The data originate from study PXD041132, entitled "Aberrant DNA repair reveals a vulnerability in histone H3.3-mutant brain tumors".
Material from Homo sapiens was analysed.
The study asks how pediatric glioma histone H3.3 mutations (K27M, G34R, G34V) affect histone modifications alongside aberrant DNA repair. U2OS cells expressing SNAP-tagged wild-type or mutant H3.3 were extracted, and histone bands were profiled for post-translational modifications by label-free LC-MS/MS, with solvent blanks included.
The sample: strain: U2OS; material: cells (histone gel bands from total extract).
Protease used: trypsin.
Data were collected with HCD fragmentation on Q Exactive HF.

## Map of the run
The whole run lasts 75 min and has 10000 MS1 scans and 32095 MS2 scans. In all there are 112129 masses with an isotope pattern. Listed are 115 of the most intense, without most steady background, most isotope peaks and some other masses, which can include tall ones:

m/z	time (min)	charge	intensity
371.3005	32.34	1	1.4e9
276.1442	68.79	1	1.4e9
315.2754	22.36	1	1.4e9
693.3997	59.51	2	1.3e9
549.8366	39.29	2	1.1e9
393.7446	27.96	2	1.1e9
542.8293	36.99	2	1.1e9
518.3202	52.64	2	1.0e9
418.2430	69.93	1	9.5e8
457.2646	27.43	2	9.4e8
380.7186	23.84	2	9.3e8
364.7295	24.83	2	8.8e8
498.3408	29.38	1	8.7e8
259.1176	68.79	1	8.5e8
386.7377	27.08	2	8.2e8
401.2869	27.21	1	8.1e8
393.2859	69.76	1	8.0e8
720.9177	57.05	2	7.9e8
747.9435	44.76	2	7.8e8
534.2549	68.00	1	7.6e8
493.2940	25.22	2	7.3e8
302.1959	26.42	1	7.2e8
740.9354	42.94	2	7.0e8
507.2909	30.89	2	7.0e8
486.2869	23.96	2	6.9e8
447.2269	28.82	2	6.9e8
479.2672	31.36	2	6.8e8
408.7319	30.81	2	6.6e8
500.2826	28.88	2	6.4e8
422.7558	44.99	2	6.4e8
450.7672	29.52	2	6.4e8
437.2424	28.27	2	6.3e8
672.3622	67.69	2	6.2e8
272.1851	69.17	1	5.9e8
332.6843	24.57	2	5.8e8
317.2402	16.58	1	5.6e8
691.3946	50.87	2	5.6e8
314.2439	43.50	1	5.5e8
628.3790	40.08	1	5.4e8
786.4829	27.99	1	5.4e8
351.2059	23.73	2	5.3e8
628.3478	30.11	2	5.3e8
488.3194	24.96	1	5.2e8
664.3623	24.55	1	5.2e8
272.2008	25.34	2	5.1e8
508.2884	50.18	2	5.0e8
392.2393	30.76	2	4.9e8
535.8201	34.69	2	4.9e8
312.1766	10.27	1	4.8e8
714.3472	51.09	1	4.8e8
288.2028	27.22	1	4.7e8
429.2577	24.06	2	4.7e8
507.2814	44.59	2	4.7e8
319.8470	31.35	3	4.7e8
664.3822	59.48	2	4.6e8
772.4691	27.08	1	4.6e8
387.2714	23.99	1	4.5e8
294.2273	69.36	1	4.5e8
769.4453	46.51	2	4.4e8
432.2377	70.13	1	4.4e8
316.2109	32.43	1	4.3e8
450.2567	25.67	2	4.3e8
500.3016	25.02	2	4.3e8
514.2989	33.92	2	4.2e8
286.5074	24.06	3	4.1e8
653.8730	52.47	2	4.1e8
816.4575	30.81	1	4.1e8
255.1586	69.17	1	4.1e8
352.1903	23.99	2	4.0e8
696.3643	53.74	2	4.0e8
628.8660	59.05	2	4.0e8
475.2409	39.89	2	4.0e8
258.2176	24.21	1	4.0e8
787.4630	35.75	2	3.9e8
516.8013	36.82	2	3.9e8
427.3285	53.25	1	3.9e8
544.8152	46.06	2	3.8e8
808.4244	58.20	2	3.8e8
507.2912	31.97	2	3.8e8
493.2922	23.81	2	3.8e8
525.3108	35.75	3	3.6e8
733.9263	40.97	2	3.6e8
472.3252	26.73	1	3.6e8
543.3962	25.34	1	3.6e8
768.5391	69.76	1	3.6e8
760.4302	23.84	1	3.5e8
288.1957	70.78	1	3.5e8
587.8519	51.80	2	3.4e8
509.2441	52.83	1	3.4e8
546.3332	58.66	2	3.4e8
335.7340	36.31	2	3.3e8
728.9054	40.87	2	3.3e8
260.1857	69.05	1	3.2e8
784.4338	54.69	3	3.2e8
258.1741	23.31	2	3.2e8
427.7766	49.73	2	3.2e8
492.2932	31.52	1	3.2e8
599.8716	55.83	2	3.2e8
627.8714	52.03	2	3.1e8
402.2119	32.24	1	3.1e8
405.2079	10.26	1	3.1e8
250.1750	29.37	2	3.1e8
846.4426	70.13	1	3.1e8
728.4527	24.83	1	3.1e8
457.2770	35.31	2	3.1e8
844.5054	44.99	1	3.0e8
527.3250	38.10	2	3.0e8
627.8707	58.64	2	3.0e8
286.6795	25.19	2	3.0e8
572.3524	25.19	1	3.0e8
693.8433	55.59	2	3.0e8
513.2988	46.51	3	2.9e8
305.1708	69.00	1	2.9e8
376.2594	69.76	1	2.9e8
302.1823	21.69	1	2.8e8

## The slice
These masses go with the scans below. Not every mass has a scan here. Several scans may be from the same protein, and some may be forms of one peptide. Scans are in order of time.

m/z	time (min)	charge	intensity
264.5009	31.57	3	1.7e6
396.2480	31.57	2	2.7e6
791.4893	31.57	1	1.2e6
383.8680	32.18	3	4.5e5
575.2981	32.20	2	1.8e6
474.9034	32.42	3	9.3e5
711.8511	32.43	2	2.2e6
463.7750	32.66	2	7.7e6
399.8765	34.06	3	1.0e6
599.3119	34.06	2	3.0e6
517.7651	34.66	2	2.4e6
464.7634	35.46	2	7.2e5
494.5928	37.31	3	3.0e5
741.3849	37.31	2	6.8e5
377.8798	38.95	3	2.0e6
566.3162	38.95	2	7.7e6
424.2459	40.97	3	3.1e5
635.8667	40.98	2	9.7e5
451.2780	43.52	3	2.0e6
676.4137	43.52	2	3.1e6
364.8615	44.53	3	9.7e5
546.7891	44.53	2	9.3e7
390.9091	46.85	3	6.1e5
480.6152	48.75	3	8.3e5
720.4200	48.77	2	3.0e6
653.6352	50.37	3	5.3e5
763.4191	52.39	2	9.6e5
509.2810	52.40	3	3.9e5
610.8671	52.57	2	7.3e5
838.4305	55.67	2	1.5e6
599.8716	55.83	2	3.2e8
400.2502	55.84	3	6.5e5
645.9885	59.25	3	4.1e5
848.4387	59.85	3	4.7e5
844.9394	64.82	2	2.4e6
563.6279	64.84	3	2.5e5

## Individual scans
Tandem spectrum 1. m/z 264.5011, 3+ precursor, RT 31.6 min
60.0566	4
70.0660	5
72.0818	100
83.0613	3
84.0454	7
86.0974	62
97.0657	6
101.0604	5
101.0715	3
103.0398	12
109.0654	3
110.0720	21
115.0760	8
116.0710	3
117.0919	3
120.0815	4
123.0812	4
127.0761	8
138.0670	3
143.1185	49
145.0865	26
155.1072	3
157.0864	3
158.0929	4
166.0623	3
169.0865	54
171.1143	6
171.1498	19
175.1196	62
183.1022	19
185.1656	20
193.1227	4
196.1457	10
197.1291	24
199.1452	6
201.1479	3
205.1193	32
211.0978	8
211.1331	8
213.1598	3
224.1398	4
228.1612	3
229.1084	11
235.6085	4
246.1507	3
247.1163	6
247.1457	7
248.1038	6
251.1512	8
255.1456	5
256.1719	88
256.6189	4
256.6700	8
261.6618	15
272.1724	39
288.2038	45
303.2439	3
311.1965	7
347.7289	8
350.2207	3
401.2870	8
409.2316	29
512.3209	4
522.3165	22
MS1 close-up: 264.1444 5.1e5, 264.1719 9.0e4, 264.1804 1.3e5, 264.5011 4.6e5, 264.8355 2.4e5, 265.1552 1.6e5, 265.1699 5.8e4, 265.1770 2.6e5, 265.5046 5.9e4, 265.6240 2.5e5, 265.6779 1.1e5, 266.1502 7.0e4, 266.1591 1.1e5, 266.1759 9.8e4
Matched peaks: 175.1196 is y1 +R, 272.1724 is y2 +P, 409.2316 is y3 +H, 205.1193 is y3++, 522.3165 is y4 +L, 261.6618 is y4++, 311.1965 is y5++ +V, 171.1143 is b2 +AV, 158.0929 is y1-NH3, 255.1456 is y2-NH3, 143.1185 is a2, 171.1498 is internal-VV-CO, 185.1656 is internal-VL-CO, 199.1452 is internal-VV, 213.1598 is internal-VL, 251.1512 is internal-LH, 350.2207 is internal-VLH, 70.0660 is imm(P), 72.0818 is imm(V), 86.0974 is imm(L/I), 110.0720 is imm(H)
ID: AVVLHPR, probability 0.98

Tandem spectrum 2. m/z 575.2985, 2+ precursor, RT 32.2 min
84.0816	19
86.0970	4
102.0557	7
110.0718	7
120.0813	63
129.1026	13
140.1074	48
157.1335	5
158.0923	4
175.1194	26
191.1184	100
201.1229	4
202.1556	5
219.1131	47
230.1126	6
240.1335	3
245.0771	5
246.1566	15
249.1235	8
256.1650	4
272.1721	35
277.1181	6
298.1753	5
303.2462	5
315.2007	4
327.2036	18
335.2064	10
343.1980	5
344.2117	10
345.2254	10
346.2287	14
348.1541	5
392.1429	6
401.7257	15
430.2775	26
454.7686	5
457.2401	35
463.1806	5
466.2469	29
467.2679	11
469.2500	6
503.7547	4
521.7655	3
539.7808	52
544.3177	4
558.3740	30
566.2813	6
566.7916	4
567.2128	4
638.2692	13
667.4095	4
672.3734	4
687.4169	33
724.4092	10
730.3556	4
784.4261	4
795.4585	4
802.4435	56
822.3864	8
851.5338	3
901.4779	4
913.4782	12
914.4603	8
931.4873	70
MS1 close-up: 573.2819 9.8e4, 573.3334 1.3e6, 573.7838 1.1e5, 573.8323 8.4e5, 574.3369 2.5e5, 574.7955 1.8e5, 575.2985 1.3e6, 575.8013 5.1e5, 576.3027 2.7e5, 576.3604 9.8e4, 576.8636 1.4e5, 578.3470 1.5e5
Matched peaks: 175.1194 is y1 +R, 246.1566 is y2 +A, 430.2775 is y3 +K[Propionyl], 558.3740 is y4 +K, 687.4169 is y5 +E, 344.2117 is y5++, 802.4435 is y6 +D, 401.7257 is y6++, 931.4873 is y7 +E, 466.2469 is y7++, 539.7808 is y8++ +F, 219.1131 is b2 +AF, 348.1541 is b3 +E, 463.1806 is b4 +D, 158.0923 is y1-NH3, 335.2064 is y5-H2O++, 784.4261 is y6-H2O, 913.4782 is y7-H2O, 914.4603 is y7-NH3, 457.2401 is y7-H2O++, 191.1184 is a2, 566.7916 is p-NH3++, 245.0771 is internal-ED, 249.1235 is internal-FE-CO, 256.1650 is internal-K[Propionyl]A, 277.1181 is internal-FE, 392.1429 is internal-FED, 84.0816 is imm(K-NH3), 102.0557 is imm(E), 120.0813 is imm(F)
ID: AFEDEKK[Propionyl]AR, probability 0.85

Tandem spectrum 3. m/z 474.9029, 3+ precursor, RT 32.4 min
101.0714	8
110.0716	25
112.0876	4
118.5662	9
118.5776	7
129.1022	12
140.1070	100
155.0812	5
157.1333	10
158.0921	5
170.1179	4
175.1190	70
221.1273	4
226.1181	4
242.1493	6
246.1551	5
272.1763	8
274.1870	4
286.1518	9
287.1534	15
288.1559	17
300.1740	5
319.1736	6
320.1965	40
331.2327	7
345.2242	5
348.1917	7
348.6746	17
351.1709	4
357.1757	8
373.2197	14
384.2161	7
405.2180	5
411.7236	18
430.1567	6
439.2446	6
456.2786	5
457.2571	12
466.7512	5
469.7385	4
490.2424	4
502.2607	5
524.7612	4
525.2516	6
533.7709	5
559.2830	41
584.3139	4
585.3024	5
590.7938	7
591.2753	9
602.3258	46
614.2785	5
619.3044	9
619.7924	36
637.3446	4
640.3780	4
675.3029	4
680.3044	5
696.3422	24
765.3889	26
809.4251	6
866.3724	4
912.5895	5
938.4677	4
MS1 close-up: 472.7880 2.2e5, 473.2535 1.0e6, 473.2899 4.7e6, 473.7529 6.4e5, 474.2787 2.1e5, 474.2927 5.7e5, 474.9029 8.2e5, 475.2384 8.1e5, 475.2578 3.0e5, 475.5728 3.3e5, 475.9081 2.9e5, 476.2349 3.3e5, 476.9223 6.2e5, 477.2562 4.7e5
Matched peaks: 175.1190 is y1 +R, 373.2197 is y3 +PT, 502.2607 is y4 +E, 559.2830 is y5 +G, 696.3422 is y6 +H, 348.6746 is y6++, 809.4251 is y7 +L, 405.2180 is y7++, 938.4677 is y8 +E, 469.7385 is y8++, 533.7709 is y9++ +Q, 591.2753 is y10++ +D, 619.7924 is y11++ +G, 242.1493 is b2 +K[Propionyl]G, 357.1757 is b3 +D, 614.2785 is b5 +QE, 158.0921 is y1-NH3, 524.7612 is y9-H2O++, 525.2516 is y9-NH3++, 157.1333 is a1, 430.1567 is internal-GDQE, 101.0714 is imm(Q), 110.0716 is imm(H), 112.0876 is imm(R-NH3)
ID: K[Propionyl]GDQELHGEPTR, probability 0.85

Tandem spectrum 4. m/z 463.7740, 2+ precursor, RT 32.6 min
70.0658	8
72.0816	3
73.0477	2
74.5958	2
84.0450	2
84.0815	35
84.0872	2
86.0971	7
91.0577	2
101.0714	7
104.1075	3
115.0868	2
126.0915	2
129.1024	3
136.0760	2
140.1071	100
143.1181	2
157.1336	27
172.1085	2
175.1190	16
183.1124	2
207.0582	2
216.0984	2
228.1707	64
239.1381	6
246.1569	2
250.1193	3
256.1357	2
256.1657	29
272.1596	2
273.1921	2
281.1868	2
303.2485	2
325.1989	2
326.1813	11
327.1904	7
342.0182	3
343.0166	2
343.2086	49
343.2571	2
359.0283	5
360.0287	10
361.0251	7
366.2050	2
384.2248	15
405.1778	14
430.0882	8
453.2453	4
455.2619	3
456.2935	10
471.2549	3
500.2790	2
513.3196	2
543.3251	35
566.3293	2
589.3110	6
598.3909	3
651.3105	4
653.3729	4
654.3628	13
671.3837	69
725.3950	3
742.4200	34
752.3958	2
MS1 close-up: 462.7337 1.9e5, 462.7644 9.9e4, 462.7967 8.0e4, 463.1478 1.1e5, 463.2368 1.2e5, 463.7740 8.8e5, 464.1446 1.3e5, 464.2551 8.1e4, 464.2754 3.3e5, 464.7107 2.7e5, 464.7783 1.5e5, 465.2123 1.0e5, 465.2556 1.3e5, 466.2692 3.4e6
Matched peaks: 175.1190 is y1 +R, 246.1569 is y2 +A, 343.2086 is y3 +P, 456.2935 is y4 +I, 543.3251 is y5 +S, 671.3837 is y6 +Q, 742.4200 is y7 +A, 256.1657 is b2 +K[Propionyl]A, 384.2248 is b3 +Q, 471.2549 is b4 +S, 325.1989 is y3-H2O, 326.1813 is y3-NH3, 653.3729 is y6-H2O, 654.3628 is y6-NH3, 327.1904 is y6-H2O++, 725.3950 is y7-NH3, 239.1381 is b2-NH3, 453.2453 is b4-H2O, 566.3293 is b5-H2O, 157.1336 is a1, 228.1707 is a2, 455.2619 is p-NH3++, 216.0984 is internal-QS, 70.0658 is imm(P), 84.0450 is imm(Q-NH3), 86.0971 is imm(L/I), 101.0714 is imm(Q)
ID: K[Propionyl]AQSIPAR, probability 0.85

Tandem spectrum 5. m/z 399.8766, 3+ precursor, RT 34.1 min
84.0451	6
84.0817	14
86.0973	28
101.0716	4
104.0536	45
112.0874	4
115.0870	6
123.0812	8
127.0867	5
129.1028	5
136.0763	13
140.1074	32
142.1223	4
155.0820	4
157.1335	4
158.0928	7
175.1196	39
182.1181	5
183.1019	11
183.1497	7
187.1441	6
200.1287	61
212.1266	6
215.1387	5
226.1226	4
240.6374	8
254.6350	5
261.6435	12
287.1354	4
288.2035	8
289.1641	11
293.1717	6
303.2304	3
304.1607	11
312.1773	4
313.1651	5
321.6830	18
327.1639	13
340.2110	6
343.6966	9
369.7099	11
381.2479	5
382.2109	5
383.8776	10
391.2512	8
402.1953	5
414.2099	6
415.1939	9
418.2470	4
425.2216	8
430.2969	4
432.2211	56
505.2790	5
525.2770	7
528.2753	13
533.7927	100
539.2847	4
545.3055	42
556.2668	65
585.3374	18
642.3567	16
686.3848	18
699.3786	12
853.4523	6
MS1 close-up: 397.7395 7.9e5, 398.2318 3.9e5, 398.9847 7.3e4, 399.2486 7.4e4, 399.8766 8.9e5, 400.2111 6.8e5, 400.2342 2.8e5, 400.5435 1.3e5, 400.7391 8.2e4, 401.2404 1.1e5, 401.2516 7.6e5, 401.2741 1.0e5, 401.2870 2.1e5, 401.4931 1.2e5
Matched peaks: 175.1196 is y1 +R, 304.1607 is y2 +E, 432.2211 is y3 +Q, 545.3055 is y4 +L, 642.3567 is y5 +P, 321.6830 is y5++, 699.3786 is y6 +G, 853.4523 is y8 +GP, 505.2790 is y9++ +R, 533.7927 is y10++ +G, 402.1953 is b4, 556.2668 is b6 +PG, 327.1639 is b7++ +P, 158.0928 is y1-NH3, 287.1354 is y2-NH3, 414.2099 is y3-H2O, 415.1939 is y3-NH3, 528.2753 is y4-NH3, 313.1651 is y5-NH3++, 525.2770 is y10-NH3++, 127.0867 is internal-GP-CO, 155.0820 is internal-GP, 84.0451 is imm(E-H2O), 86.0973 is imm(L/I), 101.0716 is imm(Q), 104.0536 is imm(M), 112.0874 is imm(R-NH3)
ID: MGRGPGPLQER, probability 0.99

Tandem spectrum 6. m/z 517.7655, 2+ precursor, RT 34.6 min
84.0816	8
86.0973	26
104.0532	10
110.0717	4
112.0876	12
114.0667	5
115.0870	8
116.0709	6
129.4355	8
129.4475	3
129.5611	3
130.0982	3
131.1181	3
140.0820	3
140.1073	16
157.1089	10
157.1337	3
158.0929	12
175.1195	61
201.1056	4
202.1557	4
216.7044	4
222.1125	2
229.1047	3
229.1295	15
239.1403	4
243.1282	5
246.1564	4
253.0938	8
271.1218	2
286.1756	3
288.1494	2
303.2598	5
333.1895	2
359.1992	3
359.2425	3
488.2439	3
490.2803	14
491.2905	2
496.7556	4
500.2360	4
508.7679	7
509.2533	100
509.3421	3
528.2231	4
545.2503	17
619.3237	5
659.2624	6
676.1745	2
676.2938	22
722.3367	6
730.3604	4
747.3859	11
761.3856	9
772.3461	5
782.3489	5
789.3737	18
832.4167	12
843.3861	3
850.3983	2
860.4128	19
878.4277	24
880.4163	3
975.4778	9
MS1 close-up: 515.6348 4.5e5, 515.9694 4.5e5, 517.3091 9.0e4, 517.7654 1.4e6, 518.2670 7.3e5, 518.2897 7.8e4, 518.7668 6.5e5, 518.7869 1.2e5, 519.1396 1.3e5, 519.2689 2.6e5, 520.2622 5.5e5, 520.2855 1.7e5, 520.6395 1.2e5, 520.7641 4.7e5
Matched peaks: 175.1195 is y1 +R, 246.1564 is y2 +A, 359.2425 is y3 +I, 490.2803 is y4 +M, 619.3237 is y5 +E, 747.3859 is y6 +Q, 878.4277 is y7 +M, 288.1494 is b2 +RM, 545.2503 is b4 +QE, 676.2938 is b5 +M, 789.3737 is b6 +I, 860.4128 is b7 +A, 157.1089 is y1-H2O, 158.0929 is y1-NH3, 229.1295 is y2-NH3, 730.3604 is y6-NH3, 271.1218 is b2-NH3, 528.2231 is b4-NH3, 659.2624 is b5-NH3, 772.3461 is b6-NH3, 843.3861 is b7-NH3, 761.3856 is a6, 832.4167 is a7, 509.2533 is p-NH3++, 86.0973 is imm(L/I), 104.0532 is imm(M), 112.0876 is imm(R-NH3)
ID: RMQEMIAR, probability 0.99

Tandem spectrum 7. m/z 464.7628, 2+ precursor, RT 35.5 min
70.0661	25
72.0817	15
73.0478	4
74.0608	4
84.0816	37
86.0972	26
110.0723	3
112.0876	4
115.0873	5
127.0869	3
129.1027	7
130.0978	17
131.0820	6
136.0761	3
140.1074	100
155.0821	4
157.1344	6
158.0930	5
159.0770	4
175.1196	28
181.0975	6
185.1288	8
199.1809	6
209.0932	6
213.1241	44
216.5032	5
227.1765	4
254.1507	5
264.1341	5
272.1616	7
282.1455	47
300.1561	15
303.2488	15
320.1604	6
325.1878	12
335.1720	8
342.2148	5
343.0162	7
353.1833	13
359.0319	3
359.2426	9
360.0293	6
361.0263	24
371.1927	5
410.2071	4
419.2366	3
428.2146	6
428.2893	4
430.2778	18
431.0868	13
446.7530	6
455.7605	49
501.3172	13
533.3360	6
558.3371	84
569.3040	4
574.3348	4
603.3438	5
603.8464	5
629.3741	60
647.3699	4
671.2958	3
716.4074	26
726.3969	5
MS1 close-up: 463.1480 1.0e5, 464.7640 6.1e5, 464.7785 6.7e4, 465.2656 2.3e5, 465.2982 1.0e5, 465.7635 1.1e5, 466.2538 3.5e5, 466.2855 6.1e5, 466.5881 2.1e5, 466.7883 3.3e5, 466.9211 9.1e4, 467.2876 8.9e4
Matched peaks: 175.1196 is y1 +R, 359.2426 is y2 +K[Propionyl], 430.2778 is y3 +A, 558.3371 is y4 +Q, 629.3741 is y5 +A, 300.1561 is b3 +AEV, 371.1927 is b4 +A, 158.0930 is y1-NH3, 342.2148 is y2-NH3, 282.1455 is b3-H2O, 353.1833 is b4-H2O, 272.1616 is a3, 455.7605 is p-H2O++, 428.2146 is internal-EVAQ, 72.0817 is imm(V), 112.0876 is imm(R-NH3)
ID: AEVAQAK[Propionyl]R, probability 0.90

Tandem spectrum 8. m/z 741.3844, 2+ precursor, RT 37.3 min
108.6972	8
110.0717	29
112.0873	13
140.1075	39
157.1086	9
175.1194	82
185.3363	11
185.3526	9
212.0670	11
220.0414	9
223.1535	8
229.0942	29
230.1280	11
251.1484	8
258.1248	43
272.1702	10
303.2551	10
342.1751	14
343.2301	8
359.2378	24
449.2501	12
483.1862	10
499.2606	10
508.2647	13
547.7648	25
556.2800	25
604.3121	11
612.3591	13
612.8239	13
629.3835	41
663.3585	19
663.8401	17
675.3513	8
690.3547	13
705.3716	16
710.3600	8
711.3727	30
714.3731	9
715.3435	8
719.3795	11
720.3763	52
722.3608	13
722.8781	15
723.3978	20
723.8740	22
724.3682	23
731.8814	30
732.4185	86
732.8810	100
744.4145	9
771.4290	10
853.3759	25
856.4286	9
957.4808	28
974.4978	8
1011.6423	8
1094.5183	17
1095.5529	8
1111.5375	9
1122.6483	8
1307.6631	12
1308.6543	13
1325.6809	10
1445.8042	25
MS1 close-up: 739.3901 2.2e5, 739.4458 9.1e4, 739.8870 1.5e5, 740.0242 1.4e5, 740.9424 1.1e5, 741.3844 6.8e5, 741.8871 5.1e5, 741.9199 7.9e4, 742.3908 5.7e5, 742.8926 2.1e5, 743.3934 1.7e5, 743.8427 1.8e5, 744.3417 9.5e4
Matched peaks: 175.1194 is y1 +R, 629.3835 is y4 +NK[Propionyl]R, 744.4145 is y5 +D, 974.4978 is y7 +TE, 556.2800 is y8++ +H, 612.8239 is y9++ +I, 258.1248 is b2 +AW, 508.2647 is b4 +IH, 853.3759 is b7 +TED, 1307.6631 is b10 +NK[Propionyl]R, 157.1086 is y1-H2O, 612.3591 is y4-NH3, 856.4286 is y6-NH3, 957.4808 is y7-NH3, 1094.5183 is y8-NH3, 547.7648 is y8-NH3++, 604.3121 is y9-NH3++, 230.1280 is a2, 732.8810 is p-NH3++, 223.1535 is internal-IH-CO, 251.1484 is internal-IH, 483.1862 is internal-HTED, 110.0717 is imm(H), 112.0873 is imm(R-NH3)
ID: AWIHTEDNK[Propionyl]RR, probability 0.90

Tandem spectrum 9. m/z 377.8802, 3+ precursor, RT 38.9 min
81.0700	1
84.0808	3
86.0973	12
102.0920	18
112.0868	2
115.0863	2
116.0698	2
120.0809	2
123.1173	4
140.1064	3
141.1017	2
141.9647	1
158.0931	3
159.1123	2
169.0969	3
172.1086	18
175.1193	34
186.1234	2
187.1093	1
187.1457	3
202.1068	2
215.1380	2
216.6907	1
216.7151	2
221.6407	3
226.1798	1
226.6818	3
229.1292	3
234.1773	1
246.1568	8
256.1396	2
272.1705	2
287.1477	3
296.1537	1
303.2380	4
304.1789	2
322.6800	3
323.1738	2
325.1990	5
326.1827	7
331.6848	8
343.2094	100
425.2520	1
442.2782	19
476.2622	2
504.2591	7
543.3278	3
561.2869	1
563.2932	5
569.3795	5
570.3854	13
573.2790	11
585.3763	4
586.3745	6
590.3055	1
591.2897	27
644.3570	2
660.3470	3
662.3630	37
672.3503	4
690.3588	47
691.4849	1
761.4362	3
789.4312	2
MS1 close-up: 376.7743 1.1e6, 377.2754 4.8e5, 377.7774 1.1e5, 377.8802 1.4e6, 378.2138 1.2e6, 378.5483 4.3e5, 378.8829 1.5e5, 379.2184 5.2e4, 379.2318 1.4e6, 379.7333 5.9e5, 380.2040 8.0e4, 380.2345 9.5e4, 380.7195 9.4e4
Matched peaks: 175.1193 is y1 +R, 246.1568 is y2 +A, 343.2094 is y3 +P, 172.1086 is y3++, 442.2782 is y4 +V, 221.6407 is y4++, 304.1789 is b2 +FR, 504.2591 is b4 +AE, 591.2897 is b5 +S, 690.3588 is b6 +V, 789.4312 is b7 +V, 158.0931 is y1-NH3, 229.1292 is y2-NH3, 325.1990 is y3-H2O, 326.1827 is y3-NH3, 425.2520 is y4-NH3, 287.1477 is b2-NH3, 573.2790 is b5-H2O, 672.3503 is b6-H2O, 476.2622 is a4, 563.2932 is a5, 662.3630 is a6, 761.4362 is a7, 141.1017 is internal-PA-CO, 159.1123 is internal-SV-CO, 169.0969 is internal-PA, 187.1093 is internal-SV, 112.0868 is imm(R-NH3), 120.0809 is imm(F)
ID: FRAESVVPAR, probability 0.99

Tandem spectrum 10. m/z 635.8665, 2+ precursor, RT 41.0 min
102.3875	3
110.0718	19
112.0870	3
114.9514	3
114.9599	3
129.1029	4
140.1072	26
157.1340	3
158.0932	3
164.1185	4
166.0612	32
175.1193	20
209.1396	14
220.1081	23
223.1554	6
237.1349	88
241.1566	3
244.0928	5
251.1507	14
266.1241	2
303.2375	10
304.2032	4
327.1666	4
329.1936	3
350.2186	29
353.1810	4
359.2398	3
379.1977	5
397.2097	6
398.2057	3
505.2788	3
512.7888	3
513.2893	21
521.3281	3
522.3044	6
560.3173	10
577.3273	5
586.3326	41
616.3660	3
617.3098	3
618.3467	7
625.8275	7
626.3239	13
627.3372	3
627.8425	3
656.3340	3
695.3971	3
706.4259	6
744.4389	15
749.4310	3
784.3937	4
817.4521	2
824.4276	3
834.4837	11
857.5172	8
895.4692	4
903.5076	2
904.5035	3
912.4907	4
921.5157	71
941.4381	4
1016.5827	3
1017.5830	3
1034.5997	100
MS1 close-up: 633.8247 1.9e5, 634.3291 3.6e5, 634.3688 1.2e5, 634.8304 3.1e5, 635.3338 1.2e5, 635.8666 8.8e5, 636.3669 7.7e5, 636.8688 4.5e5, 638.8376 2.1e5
Matched peaks: 175.1193 is y1 +R, 359.2398 is y2 +K[Propionyl], 522.3044 is y3 +Y, 706.4259 is y4 +K[Propionyl], 834.4837 is y5 +Q, 921.5157 is y6 +S, 1034.5997 is y7 +L, 586.3326 is y8++ +H, 237.1349 is b2 +VH, 350.2186 is b3 +L, 749.4310 is b6 +SQK[Propionyl], 912.4907 is b7 +Y, 158.0932 is y1-NH3, 505.2788 is y3-NH3, 817.4521 is y5-NH3, 903.5076 is y6-H2O, 1016.5827 is y7-H2O, 577.3273 is y8-H2O++, 895.4692 is b7-NH3, 209.1396 is a2, 223.1554 is internal-HL-CO, 251.1507 is internal-HL, 110.0718 is imm(H), 112.0870 is imm(R-NH3), 904.5035 is y6-H2O M+1, 1017.5830 is y7-H2O M+1
ID: VHLSQK[Propionyl]YK[Propionyl]R, probability 0.90

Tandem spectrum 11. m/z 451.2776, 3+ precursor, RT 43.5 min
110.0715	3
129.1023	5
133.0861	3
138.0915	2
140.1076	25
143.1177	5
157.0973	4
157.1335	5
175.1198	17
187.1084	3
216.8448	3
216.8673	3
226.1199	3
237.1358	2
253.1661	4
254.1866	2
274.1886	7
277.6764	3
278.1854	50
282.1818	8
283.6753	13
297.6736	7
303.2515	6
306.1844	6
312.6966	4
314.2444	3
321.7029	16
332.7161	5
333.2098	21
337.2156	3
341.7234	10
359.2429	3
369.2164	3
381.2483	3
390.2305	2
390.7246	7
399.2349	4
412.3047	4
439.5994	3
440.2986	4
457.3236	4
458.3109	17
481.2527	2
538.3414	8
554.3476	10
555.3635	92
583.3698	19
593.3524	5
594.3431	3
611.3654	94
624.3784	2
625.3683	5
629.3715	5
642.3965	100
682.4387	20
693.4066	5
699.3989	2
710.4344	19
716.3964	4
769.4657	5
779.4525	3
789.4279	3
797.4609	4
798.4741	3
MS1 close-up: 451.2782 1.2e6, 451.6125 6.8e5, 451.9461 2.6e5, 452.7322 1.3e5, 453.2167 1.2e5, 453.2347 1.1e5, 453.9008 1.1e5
Matched peaks: 175.1198 is y1 +R, 274.1886 is y2 +V, 458.3109 is y3 +K[Propionyl], 555.3635 is y4 +P, 278.1854 is y4++, 642.3965 is y5 +S, 321.7029 is y5++, 440.2986 is b4, 554.3476 is b5 +N, 277.6764 is b5++, 611.3654 is b6 +G, 306.1844 is b6++, 710.4344 is b7 +V, 797.4609 is b8 +S, 399.2349 is b8++, 538.3414 is y4-NH3, 624.3784 is y5-H2O, 625.3683 is y5-NH3, 312.6966 is y5-H2O++, 253.1661 is b2-NH3, 593.3524 is b6-H2O, 594.3431 is b6-NH3, 297.6736 is b6-NH3++, 693.4066 is b7-NH3, 779.4525 is b8-H2O, 390.2305 is b8-H2O++, 390.7246 is b8-NH3++, 412.3047 is a4, 583.3698 is a6, 682.4387 is a7, 129.1023 is internal-GV-CO, 157.0973 is internal-GV, 187.1084 is internal-VS, 254.1866 is internal-PK[Propionyl]-CO, 282.1818 is internal-PK[Propionyl], 369.2164 is internal-SPK[Propionyl], 381.2483 is internal-PK[Propionyl]V
ID: IRGINGVSPK[Propionyl]VR, probability 0.90

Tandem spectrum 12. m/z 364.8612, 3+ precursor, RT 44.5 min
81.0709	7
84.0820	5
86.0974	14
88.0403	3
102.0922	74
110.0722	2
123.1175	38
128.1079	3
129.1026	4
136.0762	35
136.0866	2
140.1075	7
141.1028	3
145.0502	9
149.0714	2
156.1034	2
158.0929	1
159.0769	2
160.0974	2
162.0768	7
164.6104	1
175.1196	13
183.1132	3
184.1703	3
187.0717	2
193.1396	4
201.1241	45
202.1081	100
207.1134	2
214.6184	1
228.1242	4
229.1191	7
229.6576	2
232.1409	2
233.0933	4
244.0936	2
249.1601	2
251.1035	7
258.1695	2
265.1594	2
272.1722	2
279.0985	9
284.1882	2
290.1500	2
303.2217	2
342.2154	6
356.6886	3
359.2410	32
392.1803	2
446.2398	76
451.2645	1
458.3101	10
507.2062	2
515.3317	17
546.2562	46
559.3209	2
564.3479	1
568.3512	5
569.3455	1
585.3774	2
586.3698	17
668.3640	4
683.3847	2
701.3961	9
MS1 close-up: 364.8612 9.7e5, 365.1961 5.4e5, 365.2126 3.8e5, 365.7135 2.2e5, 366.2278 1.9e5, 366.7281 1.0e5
Matched peaks: 175.1196 is y1 +R, 359.2410 is y2 +K[Propionyl], 458.3101 is y3 +V, 229.6576 is y3++, 515.3317 is y4 +G, 258.1695 is y4++, 586.3698 is y5 +A, 701.3961 is y6 +D, 229.1191 is b2 +DL, 392.1803 is b3 +Y, 507.2062 is b4 +D, 158.0929 is y1-NH3, 342.2154 is y2-NH3, 569.3455 is y5-NH3, 683.3847 is y6-H2O, 88.0403 is a1, 201.1241 is a2, 244.0936 is internal-DAG, 86.0974 is imm(L/I), 136.0762 is imm(Y)
ID: DLYDAGVK[Propionyl]R, probability 0.90

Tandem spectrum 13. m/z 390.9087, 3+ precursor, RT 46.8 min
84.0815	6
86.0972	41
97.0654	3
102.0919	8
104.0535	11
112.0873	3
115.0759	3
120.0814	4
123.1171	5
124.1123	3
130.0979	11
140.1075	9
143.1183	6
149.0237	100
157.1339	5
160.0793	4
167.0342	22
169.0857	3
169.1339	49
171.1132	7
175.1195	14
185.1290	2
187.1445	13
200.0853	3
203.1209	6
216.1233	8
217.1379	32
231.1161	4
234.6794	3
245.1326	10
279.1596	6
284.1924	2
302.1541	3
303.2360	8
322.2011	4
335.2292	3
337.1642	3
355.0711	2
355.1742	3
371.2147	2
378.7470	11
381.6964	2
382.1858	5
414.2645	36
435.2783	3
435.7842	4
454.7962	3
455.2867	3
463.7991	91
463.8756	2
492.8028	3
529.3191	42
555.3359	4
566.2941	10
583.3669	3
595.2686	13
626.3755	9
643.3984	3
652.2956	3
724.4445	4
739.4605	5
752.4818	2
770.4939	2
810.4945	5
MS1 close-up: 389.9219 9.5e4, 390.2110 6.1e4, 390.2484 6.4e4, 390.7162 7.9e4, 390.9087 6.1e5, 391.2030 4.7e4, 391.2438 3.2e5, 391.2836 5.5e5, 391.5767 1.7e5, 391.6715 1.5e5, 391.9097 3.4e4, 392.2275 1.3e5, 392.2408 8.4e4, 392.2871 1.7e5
Matched peaks: 175.1195 is y1 +R, 643.3984 is y5, 322.2011 is y5++, 378.7470 is y6++ +L, 414.2645 is y7++ +A, 463.7991 is y8++ +V, 529.3191 is y9++ +M, 245.1326 is b2 +LM, 371.2147 is y3-NH3, 555.3359 is y4-NH3, 626.3755 is y5-NH3, 739.4605 is y6-NH3, 810.4945 is y7-NH3, 455.2867 is y8-NH3++, 217.1379 is a2, 143.1183 is internal-VA-CO, 157.1339 is internal-AL-CO, 171.1132 is internal-VA, 185.1290 is internal-AL, 203.1209 is internal-MV-CO, 231.1161 is internal-MV, 302.1541 is internal-MVA, 86.0972 is imm(L/I), 104.0535 is imm(M), 112.0873 is imm(R-NH3)
ID: LMVALAK[Propionyl]GRR, probability 0.90

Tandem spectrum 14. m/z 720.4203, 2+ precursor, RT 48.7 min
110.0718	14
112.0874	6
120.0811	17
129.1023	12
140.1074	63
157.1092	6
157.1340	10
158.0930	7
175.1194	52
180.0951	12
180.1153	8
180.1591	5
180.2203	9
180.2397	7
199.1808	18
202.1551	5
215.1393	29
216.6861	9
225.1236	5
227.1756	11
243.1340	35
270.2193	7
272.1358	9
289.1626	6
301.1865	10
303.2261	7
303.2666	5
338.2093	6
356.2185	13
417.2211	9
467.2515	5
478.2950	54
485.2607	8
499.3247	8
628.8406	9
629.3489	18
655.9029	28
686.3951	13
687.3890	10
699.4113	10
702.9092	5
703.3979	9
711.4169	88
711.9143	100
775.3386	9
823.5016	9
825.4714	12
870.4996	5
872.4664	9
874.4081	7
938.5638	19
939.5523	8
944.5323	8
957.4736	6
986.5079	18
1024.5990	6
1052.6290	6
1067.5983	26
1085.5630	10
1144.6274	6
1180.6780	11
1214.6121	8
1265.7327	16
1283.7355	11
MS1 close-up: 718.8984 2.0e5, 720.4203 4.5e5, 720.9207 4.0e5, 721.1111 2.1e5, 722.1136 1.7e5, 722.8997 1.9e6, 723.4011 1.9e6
Matched peaks: 175.1194 is y1 +R, 289.1626 is y2 +N, 686.3951 is y5 +NK[Propionyl]V, 478.2950 is y7++ +LR, 655.9029 is y10++ +LIE, 243.1340 is b2 +EL, 356.2185 is b3 +I, 485.2607 is b4 +E, 1265.7327 is b10, 157.1092 is y1-H2O, 158.0930 is y1-NH3, 272.1358 is y2-NH3, 825.4714 is y6-NH3, 938.5638 is y7-NH3, 1067.5983 is y8-NH3, 1180.6780 is y9-NH3, 225.1236 is b2-H2O, 338.2093 is b3-H2O, 467.2515 is b4-H2O, 215.1393 is a2, 711.4169 is p-H2O++, 711.9143 is p-NH3++, 199.1808 is internal-LI-CO, 227.1756 is internal-LI, 112.0874 is imm(R-NH3)
ID: ELIELRNK[Propionyl]VNR, probability 0.90

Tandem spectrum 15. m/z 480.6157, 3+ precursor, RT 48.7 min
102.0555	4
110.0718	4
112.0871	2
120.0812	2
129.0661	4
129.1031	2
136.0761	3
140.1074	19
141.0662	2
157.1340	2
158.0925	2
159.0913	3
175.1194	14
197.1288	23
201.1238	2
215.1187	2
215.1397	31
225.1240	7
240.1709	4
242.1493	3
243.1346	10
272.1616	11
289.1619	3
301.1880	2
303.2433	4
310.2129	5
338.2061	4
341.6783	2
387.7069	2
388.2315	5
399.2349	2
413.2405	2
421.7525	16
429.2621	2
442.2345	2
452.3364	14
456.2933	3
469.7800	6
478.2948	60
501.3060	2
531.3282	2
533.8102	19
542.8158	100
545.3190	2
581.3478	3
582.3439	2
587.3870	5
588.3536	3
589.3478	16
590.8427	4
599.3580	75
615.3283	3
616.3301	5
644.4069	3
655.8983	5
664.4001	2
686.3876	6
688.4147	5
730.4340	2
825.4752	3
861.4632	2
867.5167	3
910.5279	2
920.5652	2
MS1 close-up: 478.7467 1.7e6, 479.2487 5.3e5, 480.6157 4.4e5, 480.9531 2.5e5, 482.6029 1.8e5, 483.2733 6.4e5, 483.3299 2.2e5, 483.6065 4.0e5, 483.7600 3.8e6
Same neutral mass as scan 14, in a different charge state and at about the same time. Shared peaks include that scan's b2, y1, y2, y7++ and y10++.
Matched peaks: 175.1194 is y1 +R, 289.1619 is y2 +N, 388.2315 is y3 +V, 421.7525 is y6++ +RNK[Propionyl], 478.2948 is y7++ +L, 542.8158 is y8++ +E, 599.3580 is y9++ +I, 655.8983 is y10++ +L, 243.1346 is b2 +EL, 158.0925 is y1-NH3, 825.4752 is y6-NH3, 413.2405 is y6-NH3++, 469.7800 is y7-NH3++, 533.8102 is y8-H2O++, 590.8427 is y9-NH3++, 225.1240 is b2-H2O, 338.2061 is b3-H2O, 102.0555 is a1, 215.1397 is a2, 399.2349 is internal-ELR, 112.0871 is imm(R-NH3)
ID: ELIELRNK[Propionyl]VNR, probability 0.85

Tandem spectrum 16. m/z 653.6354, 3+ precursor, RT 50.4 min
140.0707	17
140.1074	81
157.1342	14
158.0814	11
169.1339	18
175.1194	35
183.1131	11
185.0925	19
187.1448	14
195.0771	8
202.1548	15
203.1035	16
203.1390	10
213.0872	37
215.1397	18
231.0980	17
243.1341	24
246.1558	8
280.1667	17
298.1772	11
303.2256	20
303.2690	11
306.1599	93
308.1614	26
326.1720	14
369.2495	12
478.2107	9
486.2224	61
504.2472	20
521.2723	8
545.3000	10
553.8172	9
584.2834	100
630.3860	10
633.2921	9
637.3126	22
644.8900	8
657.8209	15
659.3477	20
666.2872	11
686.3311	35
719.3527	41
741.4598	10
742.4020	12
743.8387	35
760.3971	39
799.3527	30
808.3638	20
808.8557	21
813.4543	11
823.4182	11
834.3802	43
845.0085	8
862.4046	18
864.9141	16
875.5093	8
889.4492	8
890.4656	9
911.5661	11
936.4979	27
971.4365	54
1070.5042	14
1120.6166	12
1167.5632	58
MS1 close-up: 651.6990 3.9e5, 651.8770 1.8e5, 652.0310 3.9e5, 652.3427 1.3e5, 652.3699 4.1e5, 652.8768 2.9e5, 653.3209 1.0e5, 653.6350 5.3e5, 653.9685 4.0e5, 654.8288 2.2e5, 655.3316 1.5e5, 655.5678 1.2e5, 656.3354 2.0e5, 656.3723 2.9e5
Matched peaks: 175.1194 is y1 +R, 306.1599 is y2 +M, 478.2107 is y4 +GD, 719.3527 is y6 +GK[Propionyl], 834.3802 is y7 +D, 971.4365 is y8 +H, 486.2224 is y8++, 1070.5042 is y9 +V, 1167.5632 is y10 +P, 584.2834 is y10++, 657.8209 is y11++ +F, 686.3311 is y12++ +G, 743.8387 is y13++ +D, 808.3638 is y14++ +E, 864.9141 is y15++ +L, 231.0980 is b2 +ET, 799.3527 is y14-H2O++, 213.0872 is b2-H2O, 326.1720 is b3-H2O, 203.1035 is a2, 187.1448 is internal-TL-CO, 215.1397 is internal-TL, 243.1341 is internal-LE
ID: ETLEDGFPVHDGK[Propionyl]GDMR, probability 0.80

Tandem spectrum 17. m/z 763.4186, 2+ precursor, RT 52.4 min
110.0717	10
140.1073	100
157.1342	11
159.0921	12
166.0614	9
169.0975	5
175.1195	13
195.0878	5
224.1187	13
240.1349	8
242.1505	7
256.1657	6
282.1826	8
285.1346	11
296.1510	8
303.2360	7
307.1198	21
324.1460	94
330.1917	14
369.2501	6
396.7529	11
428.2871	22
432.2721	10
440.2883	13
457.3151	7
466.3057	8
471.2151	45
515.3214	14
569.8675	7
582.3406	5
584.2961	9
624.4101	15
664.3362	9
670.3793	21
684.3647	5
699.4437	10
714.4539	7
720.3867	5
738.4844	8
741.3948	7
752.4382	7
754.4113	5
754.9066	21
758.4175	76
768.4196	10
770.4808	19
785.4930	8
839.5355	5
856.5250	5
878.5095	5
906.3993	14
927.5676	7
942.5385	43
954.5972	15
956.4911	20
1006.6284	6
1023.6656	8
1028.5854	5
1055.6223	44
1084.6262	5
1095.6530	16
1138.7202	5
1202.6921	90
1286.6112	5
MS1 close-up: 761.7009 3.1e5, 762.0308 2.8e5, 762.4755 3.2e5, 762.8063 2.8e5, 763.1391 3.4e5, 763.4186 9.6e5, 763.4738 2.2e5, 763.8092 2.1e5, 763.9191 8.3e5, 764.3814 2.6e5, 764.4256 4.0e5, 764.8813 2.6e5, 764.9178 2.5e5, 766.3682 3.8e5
Matched peaks: 175.1195 is y1 +R, 758.4175 is y6, 942.5385 is y7 +K[Propionyl], 1055.6223 is y8 +I, 1202.6921 is y9 +F, 670.3793 is y10++ +H, 324.1460 is b2 +WH, 471.2151 is b3 +F, 584.2961 is b4 +I, 768.4196 is b5 +K[Propionyl], 741.3948 is y6-NH3, 296.1510 is a2, 754.4113 is p-H2O++, 754.9066 is p-NH3++, 282.1826 is internal-K[Propionyl]P, 285.1346 is internal-HF, 582.3406 is internal-HFIK[Propionyl], 110.0717 is imm(H), 159.0921 is imm(W)
ID: WHFIK[Propionyl]PTNK[Propionyl]SR, probability 0.90

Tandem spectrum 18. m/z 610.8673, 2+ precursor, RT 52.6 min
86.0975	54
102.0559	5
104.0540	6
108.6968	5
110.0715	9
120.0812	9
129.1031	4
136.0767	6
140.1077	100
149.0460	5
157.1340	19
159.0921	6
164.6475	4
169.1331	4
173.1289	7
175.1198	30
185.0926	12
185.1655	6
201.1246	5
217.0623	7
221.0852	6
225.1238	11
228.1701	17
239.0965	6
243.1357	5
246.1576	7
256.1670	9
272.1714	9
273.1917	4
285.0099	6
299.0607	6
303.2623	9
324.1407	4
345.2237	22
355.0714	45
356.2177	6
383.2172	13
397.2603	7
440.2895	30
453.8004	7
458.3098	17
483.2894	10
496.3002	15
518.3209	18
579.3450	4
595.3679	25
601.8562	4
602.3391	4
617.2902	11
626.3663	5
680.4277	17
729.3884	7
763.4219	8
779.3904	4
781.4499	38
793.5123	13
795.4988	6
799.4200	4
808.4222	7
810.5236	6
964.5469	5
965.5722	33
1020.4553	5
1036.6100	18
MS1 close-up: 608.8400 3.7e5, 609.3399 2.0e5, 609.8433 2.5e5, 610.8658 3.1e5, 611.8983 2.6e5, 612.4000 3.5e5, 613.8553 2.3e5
Matched peaks: 175.1198 is y1 +R, 345.2237 is y3 +GI, 458.3098 is y4 +L, 595.3679 is y5 +H, 781.4499 is y6 +W, 965.5722 is y7 +K[Propionyl], 483.2894 is y7++, 1036.6100 is y8 +A, 256.1670 is b2 +K[Propionyl]A, 440.2895 is b3 +K[Propionyl], 626.3663 is b4 +W, 763.4219 is b5 +H, 157.1340 is a1, 228.1701 is a2, 86.0975 is imm(L/I), 110.0715 is imm(H), 159.0921 is imm(W)
ID: K[Propionyl]AK[Propionyl]WHLGIR, probability 0.85

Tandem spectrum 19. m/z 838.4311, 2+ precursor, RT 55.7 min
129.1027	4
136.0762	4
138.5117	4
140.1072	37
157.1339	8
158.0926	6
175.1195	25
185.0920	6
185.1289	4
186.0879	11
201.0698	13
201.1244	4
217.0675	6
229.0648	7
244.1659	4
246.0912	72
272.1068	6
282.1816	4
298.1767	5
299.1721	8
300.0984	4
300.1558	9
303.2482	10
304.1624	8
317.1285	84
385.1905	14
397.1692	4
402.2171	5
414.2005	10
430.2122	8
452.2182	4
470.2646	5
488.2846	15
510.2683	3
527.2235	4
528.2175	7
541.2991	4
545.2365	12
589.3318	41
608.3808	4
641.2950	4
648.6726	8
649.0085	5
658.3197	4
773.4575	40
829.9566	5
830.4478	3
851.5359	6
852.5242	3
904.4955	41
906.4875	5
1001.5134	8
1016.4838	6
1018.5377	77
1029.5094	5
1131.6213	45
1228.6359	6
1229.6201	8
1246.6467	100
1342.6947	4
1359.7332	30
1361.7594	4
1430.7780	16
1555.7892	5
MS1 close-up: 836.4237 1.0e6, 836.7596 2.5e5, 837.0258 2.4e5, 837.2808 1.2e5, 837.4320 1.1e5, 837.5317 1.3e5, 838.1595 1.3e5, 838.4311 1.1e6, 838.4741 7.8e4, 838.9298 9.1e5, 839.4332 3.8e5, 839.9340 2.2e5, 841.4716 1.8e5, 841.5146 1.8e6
Matched peaks: 175.1195 is y1 +R, 304.1624 is y2 +E, 488.2846 is y3 +K[Propionyl], 589.3318 is y4 +T, 773.4575 is y5 +K[Propionyl], 904.4955 is y6 +M, 1018.5377 is y7 +N, 1131.6213 is y8 +L, 1246.6467 is y9 +D, 1359.7332 is y10 +L, 1430.7780 is y11 +A, 246.0912 is b2 +MN, 317.1285 is b3 +A, 430.2122 is b4 +L, 545.2365 is b5 +D, 658.3197 is b6 +L, 158.0926 is y1-NH3, 1001.5134 is y7-NH3, 1228.6359 is y9-H2O, 1229.6201 is y9-NH3, 1342.6947 is y10-NH3, 229.0648 is b2-NH3, 300.0984 is b3-NH3, 528.2175 is b5-NH3, 641.2950 is b6-NH3, 402.2171 is a4, 157.1339 is internal-AL-CO, 185.1289 is internal-AL, 186.0879 is internal-NA, 299.1721 is internal-NAL, 300.1558 is internal-ALD, 414.2005 is internal-NALD
ID: MNALDLNMK[Propionyl]TK[Propionyl]ER, probability 0.90

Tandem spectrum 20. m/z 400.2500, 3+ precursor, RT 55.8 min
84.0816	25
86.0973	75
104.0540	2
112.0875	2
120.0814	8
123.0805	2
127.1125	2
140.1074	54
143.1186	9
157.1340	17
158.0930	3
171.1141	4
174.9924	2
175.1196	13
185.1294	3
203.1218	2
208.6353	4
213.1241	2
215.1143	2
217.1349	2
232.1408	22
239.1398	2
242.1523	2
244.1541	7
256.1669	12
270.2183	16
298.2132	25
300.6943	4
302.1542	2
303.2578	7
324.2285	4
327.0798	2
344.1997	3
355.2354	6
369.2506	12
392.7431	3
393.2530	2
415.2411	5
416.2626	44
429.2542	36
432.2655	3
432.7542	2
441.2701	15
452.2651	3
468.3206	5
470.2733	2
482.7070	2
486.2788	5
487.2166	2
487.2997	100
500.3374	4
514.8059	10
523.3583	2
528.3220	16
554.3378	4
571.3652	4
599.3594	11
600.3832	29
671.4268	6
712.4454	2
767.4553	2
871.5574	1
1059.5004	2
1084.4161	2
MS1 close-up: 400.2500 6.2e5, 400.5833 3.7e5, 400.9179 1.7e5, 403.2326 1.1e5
Matched peaks: 175.1196 is y1 +R, 232.1408 is y2 +G, 416.2626 is y3 +K[Propionyl], 208.6353 is y3++, 487.2997 is y4 +A, 244.1541 is y4++, 600.3832 is y5 +L, 300.6943 is y5++, 671.4268 is y6 +A, 298.2132 is b2 +K[Propionyl]L, 429.2542 is b3 +M, 528.3220 is b4 +V, 599.3594 is b5 +A, 712.4454 is b6 +L, 158.0930 is y1-NH3, 215.1143 is y2-NH3, 470.2733 is y4-NH3, 157.1340 is a1, 270.2183 is a2, 571.3652 is a5, 143.1186 is internal-VA-CO, 171.1141 is internal-VA, 185.1294 is internal-AL, 242.1523 is internal-K[Propionyl]G, 256.1669 is internal-AK[Propionyl], 302.1542 is internal-MVA, 344.1997 is internal-LMV, 355.2354 is internal-VALA, 369.2506 is internal-LAK[Propionyl], 415.2411 is internal-LMVA, 86.0973 is imm(L/I), 104.0540 is imm(M), 112.0875 is imm(R-NH3)
ID: K[Propionyl]LMVALAK[Propionyl]GR, probability 0.85

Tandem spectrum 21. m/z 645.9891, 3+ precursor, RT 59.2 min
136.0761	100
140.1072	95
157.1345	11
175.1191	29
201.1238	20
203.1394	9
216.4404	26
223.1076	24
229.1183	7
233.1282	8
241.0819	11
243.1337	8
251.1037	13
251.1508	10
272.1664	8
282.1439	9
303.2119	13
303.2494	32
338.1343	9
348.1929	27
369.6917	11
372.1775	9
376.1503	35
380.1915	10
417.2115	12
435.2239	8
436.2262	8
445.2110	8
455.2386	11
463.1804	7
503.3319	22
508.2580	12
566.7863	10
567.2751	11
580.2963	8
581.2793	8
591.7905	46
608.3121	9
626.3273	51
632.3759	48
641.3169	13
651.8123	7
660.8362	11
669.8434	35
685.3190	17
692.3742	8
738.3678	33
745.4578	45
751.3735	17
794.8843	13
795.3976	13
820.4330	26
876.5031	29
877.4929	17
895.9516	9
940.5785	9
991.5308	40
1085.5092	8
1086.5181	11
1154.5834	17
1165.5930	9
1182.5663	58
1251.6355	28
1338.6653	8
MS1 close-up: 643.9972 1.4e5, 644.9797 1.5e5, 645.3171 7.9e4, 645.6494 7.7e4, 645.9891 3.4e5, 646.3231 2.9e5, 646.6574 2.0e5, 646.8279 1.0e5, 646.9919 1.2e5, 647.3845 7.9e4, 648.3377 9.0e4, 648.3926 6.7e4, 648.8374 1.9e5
Matched peaks: 303.2119 is y2 +RK, 503.3319 is y4 +SI, 632.3759 is y5 +E, 745.4578 is y6 +L, 876.5031 is y7 +M, 991.5308 is y8 +D, 1154.5834 is y9 +Y, 1251.6355 is y10 +P, 626.3273 is y10++, 1338.6653 is y11 +S, 669.8434 is y11++, 751.3735 is y12++ +Y, 794.8843 is y13++ +S, 348.1929 is b2 +YK[Propionyl], 435.2239 is b3 +S, 685.3190 is b5 +YS, 660.8362 is y11-H2O++, 417.2115 is b3-H2O, 201.1238 is internal-SI, 223.1076 is internal-SY-CO, 243.1337 is internal-LE, 251.1037 is internal-SY, 338.1343 is internal-SYS, 376.1503 is internal-PYD, 463.1804 is internal-SPYD, 136.0761 is imm(Y)
ID: YK[Propionyl]SYSPYDMLESIRK, probability 0.90

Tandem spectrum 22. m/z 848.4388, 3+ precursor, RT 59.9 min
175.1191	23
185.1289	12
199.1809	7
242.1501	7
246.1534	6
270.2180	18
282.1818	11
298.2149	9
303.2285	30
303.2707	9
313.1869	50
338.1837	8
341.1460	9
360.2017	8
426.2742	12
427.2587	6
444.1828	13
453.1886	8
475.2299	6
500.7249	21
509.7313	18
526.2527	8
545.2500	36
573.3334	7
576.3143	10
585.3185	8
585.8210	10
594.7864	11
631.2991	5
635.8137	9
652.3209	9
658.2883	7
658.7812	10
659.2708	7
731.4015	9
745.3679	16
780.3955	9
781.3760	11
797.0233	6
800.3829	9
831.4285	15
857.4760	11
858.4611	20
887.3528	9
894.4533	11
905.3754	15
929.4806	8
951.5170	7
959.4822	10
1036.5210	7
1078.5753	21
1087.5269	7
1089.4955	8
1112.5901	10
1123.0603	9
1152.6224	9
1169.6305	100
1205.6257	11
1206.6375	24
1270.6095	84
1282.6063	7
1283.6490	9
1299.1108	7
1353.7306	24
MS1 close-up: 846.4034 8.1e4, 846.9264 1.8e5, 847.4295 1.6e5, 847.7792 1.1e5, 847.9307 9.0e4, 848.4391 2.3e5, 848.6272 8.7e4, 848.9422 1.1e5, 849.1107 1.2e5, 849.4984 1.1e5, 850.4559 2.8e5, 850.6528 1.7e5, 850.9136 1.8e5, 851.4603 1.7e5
Matched peaks: 175.1191 is y1 +R, 360.2017 is y3 +AN, 475.2299 is y4 +D, 831.4285 is y7 +TK[Propionyl]A, 959.4822 is y8 +Q, 1169.6305 is y10 +PL, 585.3185 is y10++, 1353.7306 is y12 +AL, 905.3754 is b9, 1089.4955 is b11 +LA, 1152.6224 is y10-NH3, 576.3143 is y10-H2O++, 887.3528 is b9-H2O, 242.1501 is internal-AVA, 282.1818 is internal-ALP, 585.8210 is y10++ M+1
ID: M[Oxidation]PSESAAQSLAVALPLQTK[Propionyl]ADANR picked at isotope +2, probability 0.40

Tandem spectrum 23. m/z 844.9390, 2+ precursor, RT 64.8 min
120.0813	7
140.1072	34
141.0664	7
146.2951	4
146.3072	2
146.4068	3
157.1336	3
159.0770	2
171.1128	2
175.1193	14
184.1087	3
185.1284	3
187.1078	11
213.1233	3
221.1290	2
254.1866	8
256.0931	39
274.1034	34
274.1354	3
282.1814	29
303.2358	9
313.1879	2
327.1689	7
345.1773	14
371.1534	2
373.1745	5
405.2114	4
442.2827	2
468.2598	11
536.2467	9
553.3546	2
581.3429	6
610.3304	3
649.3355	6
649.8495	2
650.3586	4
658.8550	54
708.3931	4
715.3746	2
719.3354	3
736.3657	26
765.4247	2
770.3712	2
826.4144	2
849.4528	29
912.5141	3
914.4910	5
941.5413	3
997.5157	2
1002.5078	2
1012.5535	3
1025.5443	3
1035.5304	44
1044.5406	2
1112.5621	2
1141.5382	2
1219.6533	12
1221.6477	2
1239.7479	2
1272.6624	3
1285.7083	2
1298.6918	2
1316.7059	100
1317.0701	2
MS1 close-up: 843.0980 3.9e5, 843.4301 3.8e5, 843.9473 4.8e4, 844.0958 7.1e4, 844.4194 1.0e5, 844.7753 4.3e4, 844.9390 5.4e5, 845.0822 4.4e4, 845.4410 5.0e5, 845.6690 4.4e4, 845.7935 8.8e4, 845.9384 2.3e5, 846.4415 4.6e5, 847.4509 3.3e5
Matched peaks: 175.1193 is y1 +R, 405.2114 is y3 +TE, 536.2467 is y4 +M, 649.3355 is y5 +I, 736.3657 is y6 +S, 849.4528 is y7 +I, 1035.5304 is y8 +W, 1219.6533 is y9 +K[Propionyl], 610.3304 is y9++, 1316.7059 is y10 +P, 658.8550 is y10++, 708.3931 is y11++ +V, 159.0770 is b2 +GT, 274.1034 is b3 +D, 373.1745 is b4 +V, 719.3354 is y6-NH3, 1298.6918 is y10-H2O, 649.8495 is y10-H2O++, 141.0664 is b2-H2O, 256.0931 is b3-H2O, 345.1773 is a4, 254.1866 is internal-PK[Propionyl]-CO, 282.1814 is internal-PK[Propionyl], 468.2598 is internal-PK[Propionyl]W, 581.3429 is internal-PK[Propionyl]WI
ID: GTDVPK[Propionyl]WISIMTER, probability 0.90

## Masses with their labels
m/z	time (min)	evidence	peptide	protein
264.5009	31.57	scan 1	AVVLHPR	PLRG1
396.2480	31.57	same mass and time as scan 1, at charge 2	AVVLHPR	PLRG1
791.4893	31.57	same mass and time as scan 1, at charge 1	AVVLHPR	PLRG1
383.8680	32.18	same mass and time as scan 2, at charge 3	AFEDEKK[Propionyl]AR	PA2G4
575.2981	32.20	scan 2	AFEDEKK[Propionyl]AR	PA2G4
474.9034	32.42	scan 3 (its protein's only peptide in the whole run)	K[Propionyl]GDQELHGEPTR	CADM3 (rests on one peptide)
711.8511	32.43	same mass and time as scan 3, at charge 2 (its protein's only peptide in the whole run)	K[Propionyl]GDQELHGEPTR	CADM3 (rests on one peptide)
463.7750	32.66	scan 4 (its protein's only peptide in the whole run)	K[Propionyl]AQSIPAR	CFDP1 (rests on one peptide)
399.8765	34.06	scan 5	MGRGPGPLQER	MATR3
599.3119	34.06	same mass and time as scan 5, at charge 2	MGRGPGPLQER	MATR3
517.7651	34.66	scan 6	RMQEMIAR	SEPTIN2
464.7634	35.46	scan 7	AEVAQAK[Propionyl]R	ABT1
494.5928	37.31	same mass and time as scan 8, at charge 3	AWIHTEDNK[Propionyl]RR	NFYC
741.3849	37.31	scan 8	AWIHTEDNK[Propionyl]RR	NFYC
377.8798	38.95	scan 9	FRAESVVPAR	MVD
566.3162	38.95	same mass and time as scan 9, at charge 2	FRAESVVPAR	MVD
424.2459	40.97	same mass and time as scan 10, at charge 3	VHLSQK[Propionyl]YK[Propionyl]R	MATR3
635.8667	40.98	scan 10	VHLSQK[Propionyl]YK[Propionyl]R	MATR3
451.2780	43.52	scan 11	IRGINGVSPK[Propionyl]VR	RPL7
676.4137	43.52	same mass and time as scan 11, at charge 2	IRGINGVSPK[Propionyl]VR	RPL7
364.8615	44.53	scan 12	DLYDAGVK[Propionyl]R	ANXA2 (or a close relative)
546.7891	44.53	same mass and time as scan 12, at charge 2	DLYDAGVK[Propionyl]R	ANXA2 (or a close relative)
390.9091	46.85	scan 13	LMVALAK[Propionyl]GRR	ANXA2 (or a close relative)
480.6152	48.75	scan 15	ELIELRNK[Propionyl]VNR	TFG
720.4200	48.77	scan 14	ELIELRNK[Propionyl]VNR	TFG
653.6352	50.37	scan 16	ETLEDGFPVHDGK[Propionyl]GDMR (uncertain)	HMOX2, if the peptide is right
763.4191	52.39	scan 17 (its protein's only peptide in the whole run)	WHFIK[Propionyl]PTNK[Propionyl]SR	RELL1 (rests on one peptide)
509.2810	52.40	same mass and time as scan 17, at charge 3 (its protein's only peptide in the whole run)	WHFIK[Propionyl]PTNK[Propionyl]SR	RELL1 (rests on one peptide)
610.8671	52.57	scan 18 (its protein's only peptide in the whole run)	K[Propionyl]AK[Propionyl]WHLGIR	PRKAA2 (or a close relative) (rests on one peptide)
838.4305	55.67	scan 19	MNALDLNMK[Propionyl]TK[Propionyl]ER	HMOX2
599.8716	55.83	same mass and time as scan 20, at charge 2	K[Propionyl]LMVALAK[Propionyl]GR	ANXA2 (or a close relative)
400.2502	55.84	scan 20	K[Propionyl]LMVALAK[Propionyl]GR	ANXA2 (or a close relative)
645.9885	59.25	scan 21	YK[Propionyl]SYSPYDMLESIRK	ANXA2 (or a close relative)
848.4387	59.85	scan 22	M[Oxidation]PSESAAQSLAVALPLQTK[Propionyl]ADANR picked at isotope +2 (only a guess)	PLRG1, if the peptide is right
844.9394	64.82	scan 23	GTDVPK[Propionyl]WISIMTER	ANXA2 (or a close relative)
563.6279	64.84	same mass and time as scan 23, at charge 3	GTDVPK[Propionyl]WISIMTER	ANXA2 (or a close relative)

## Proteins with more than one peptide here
- Scans 5 and 10: 2 peptides of Matrin-3 (MATR3, P43243). These scans cover residues 253-263 and 468-476 of its 847 residues.
- Scans 12, 13, 20, 21 and 23: 5 peptides of Annexin A2 (ANXA2, P07355). These scans cover residues 169-179, 197-205, 207-220 and 232-246 of its 339 residues. Each could also come from a close relative.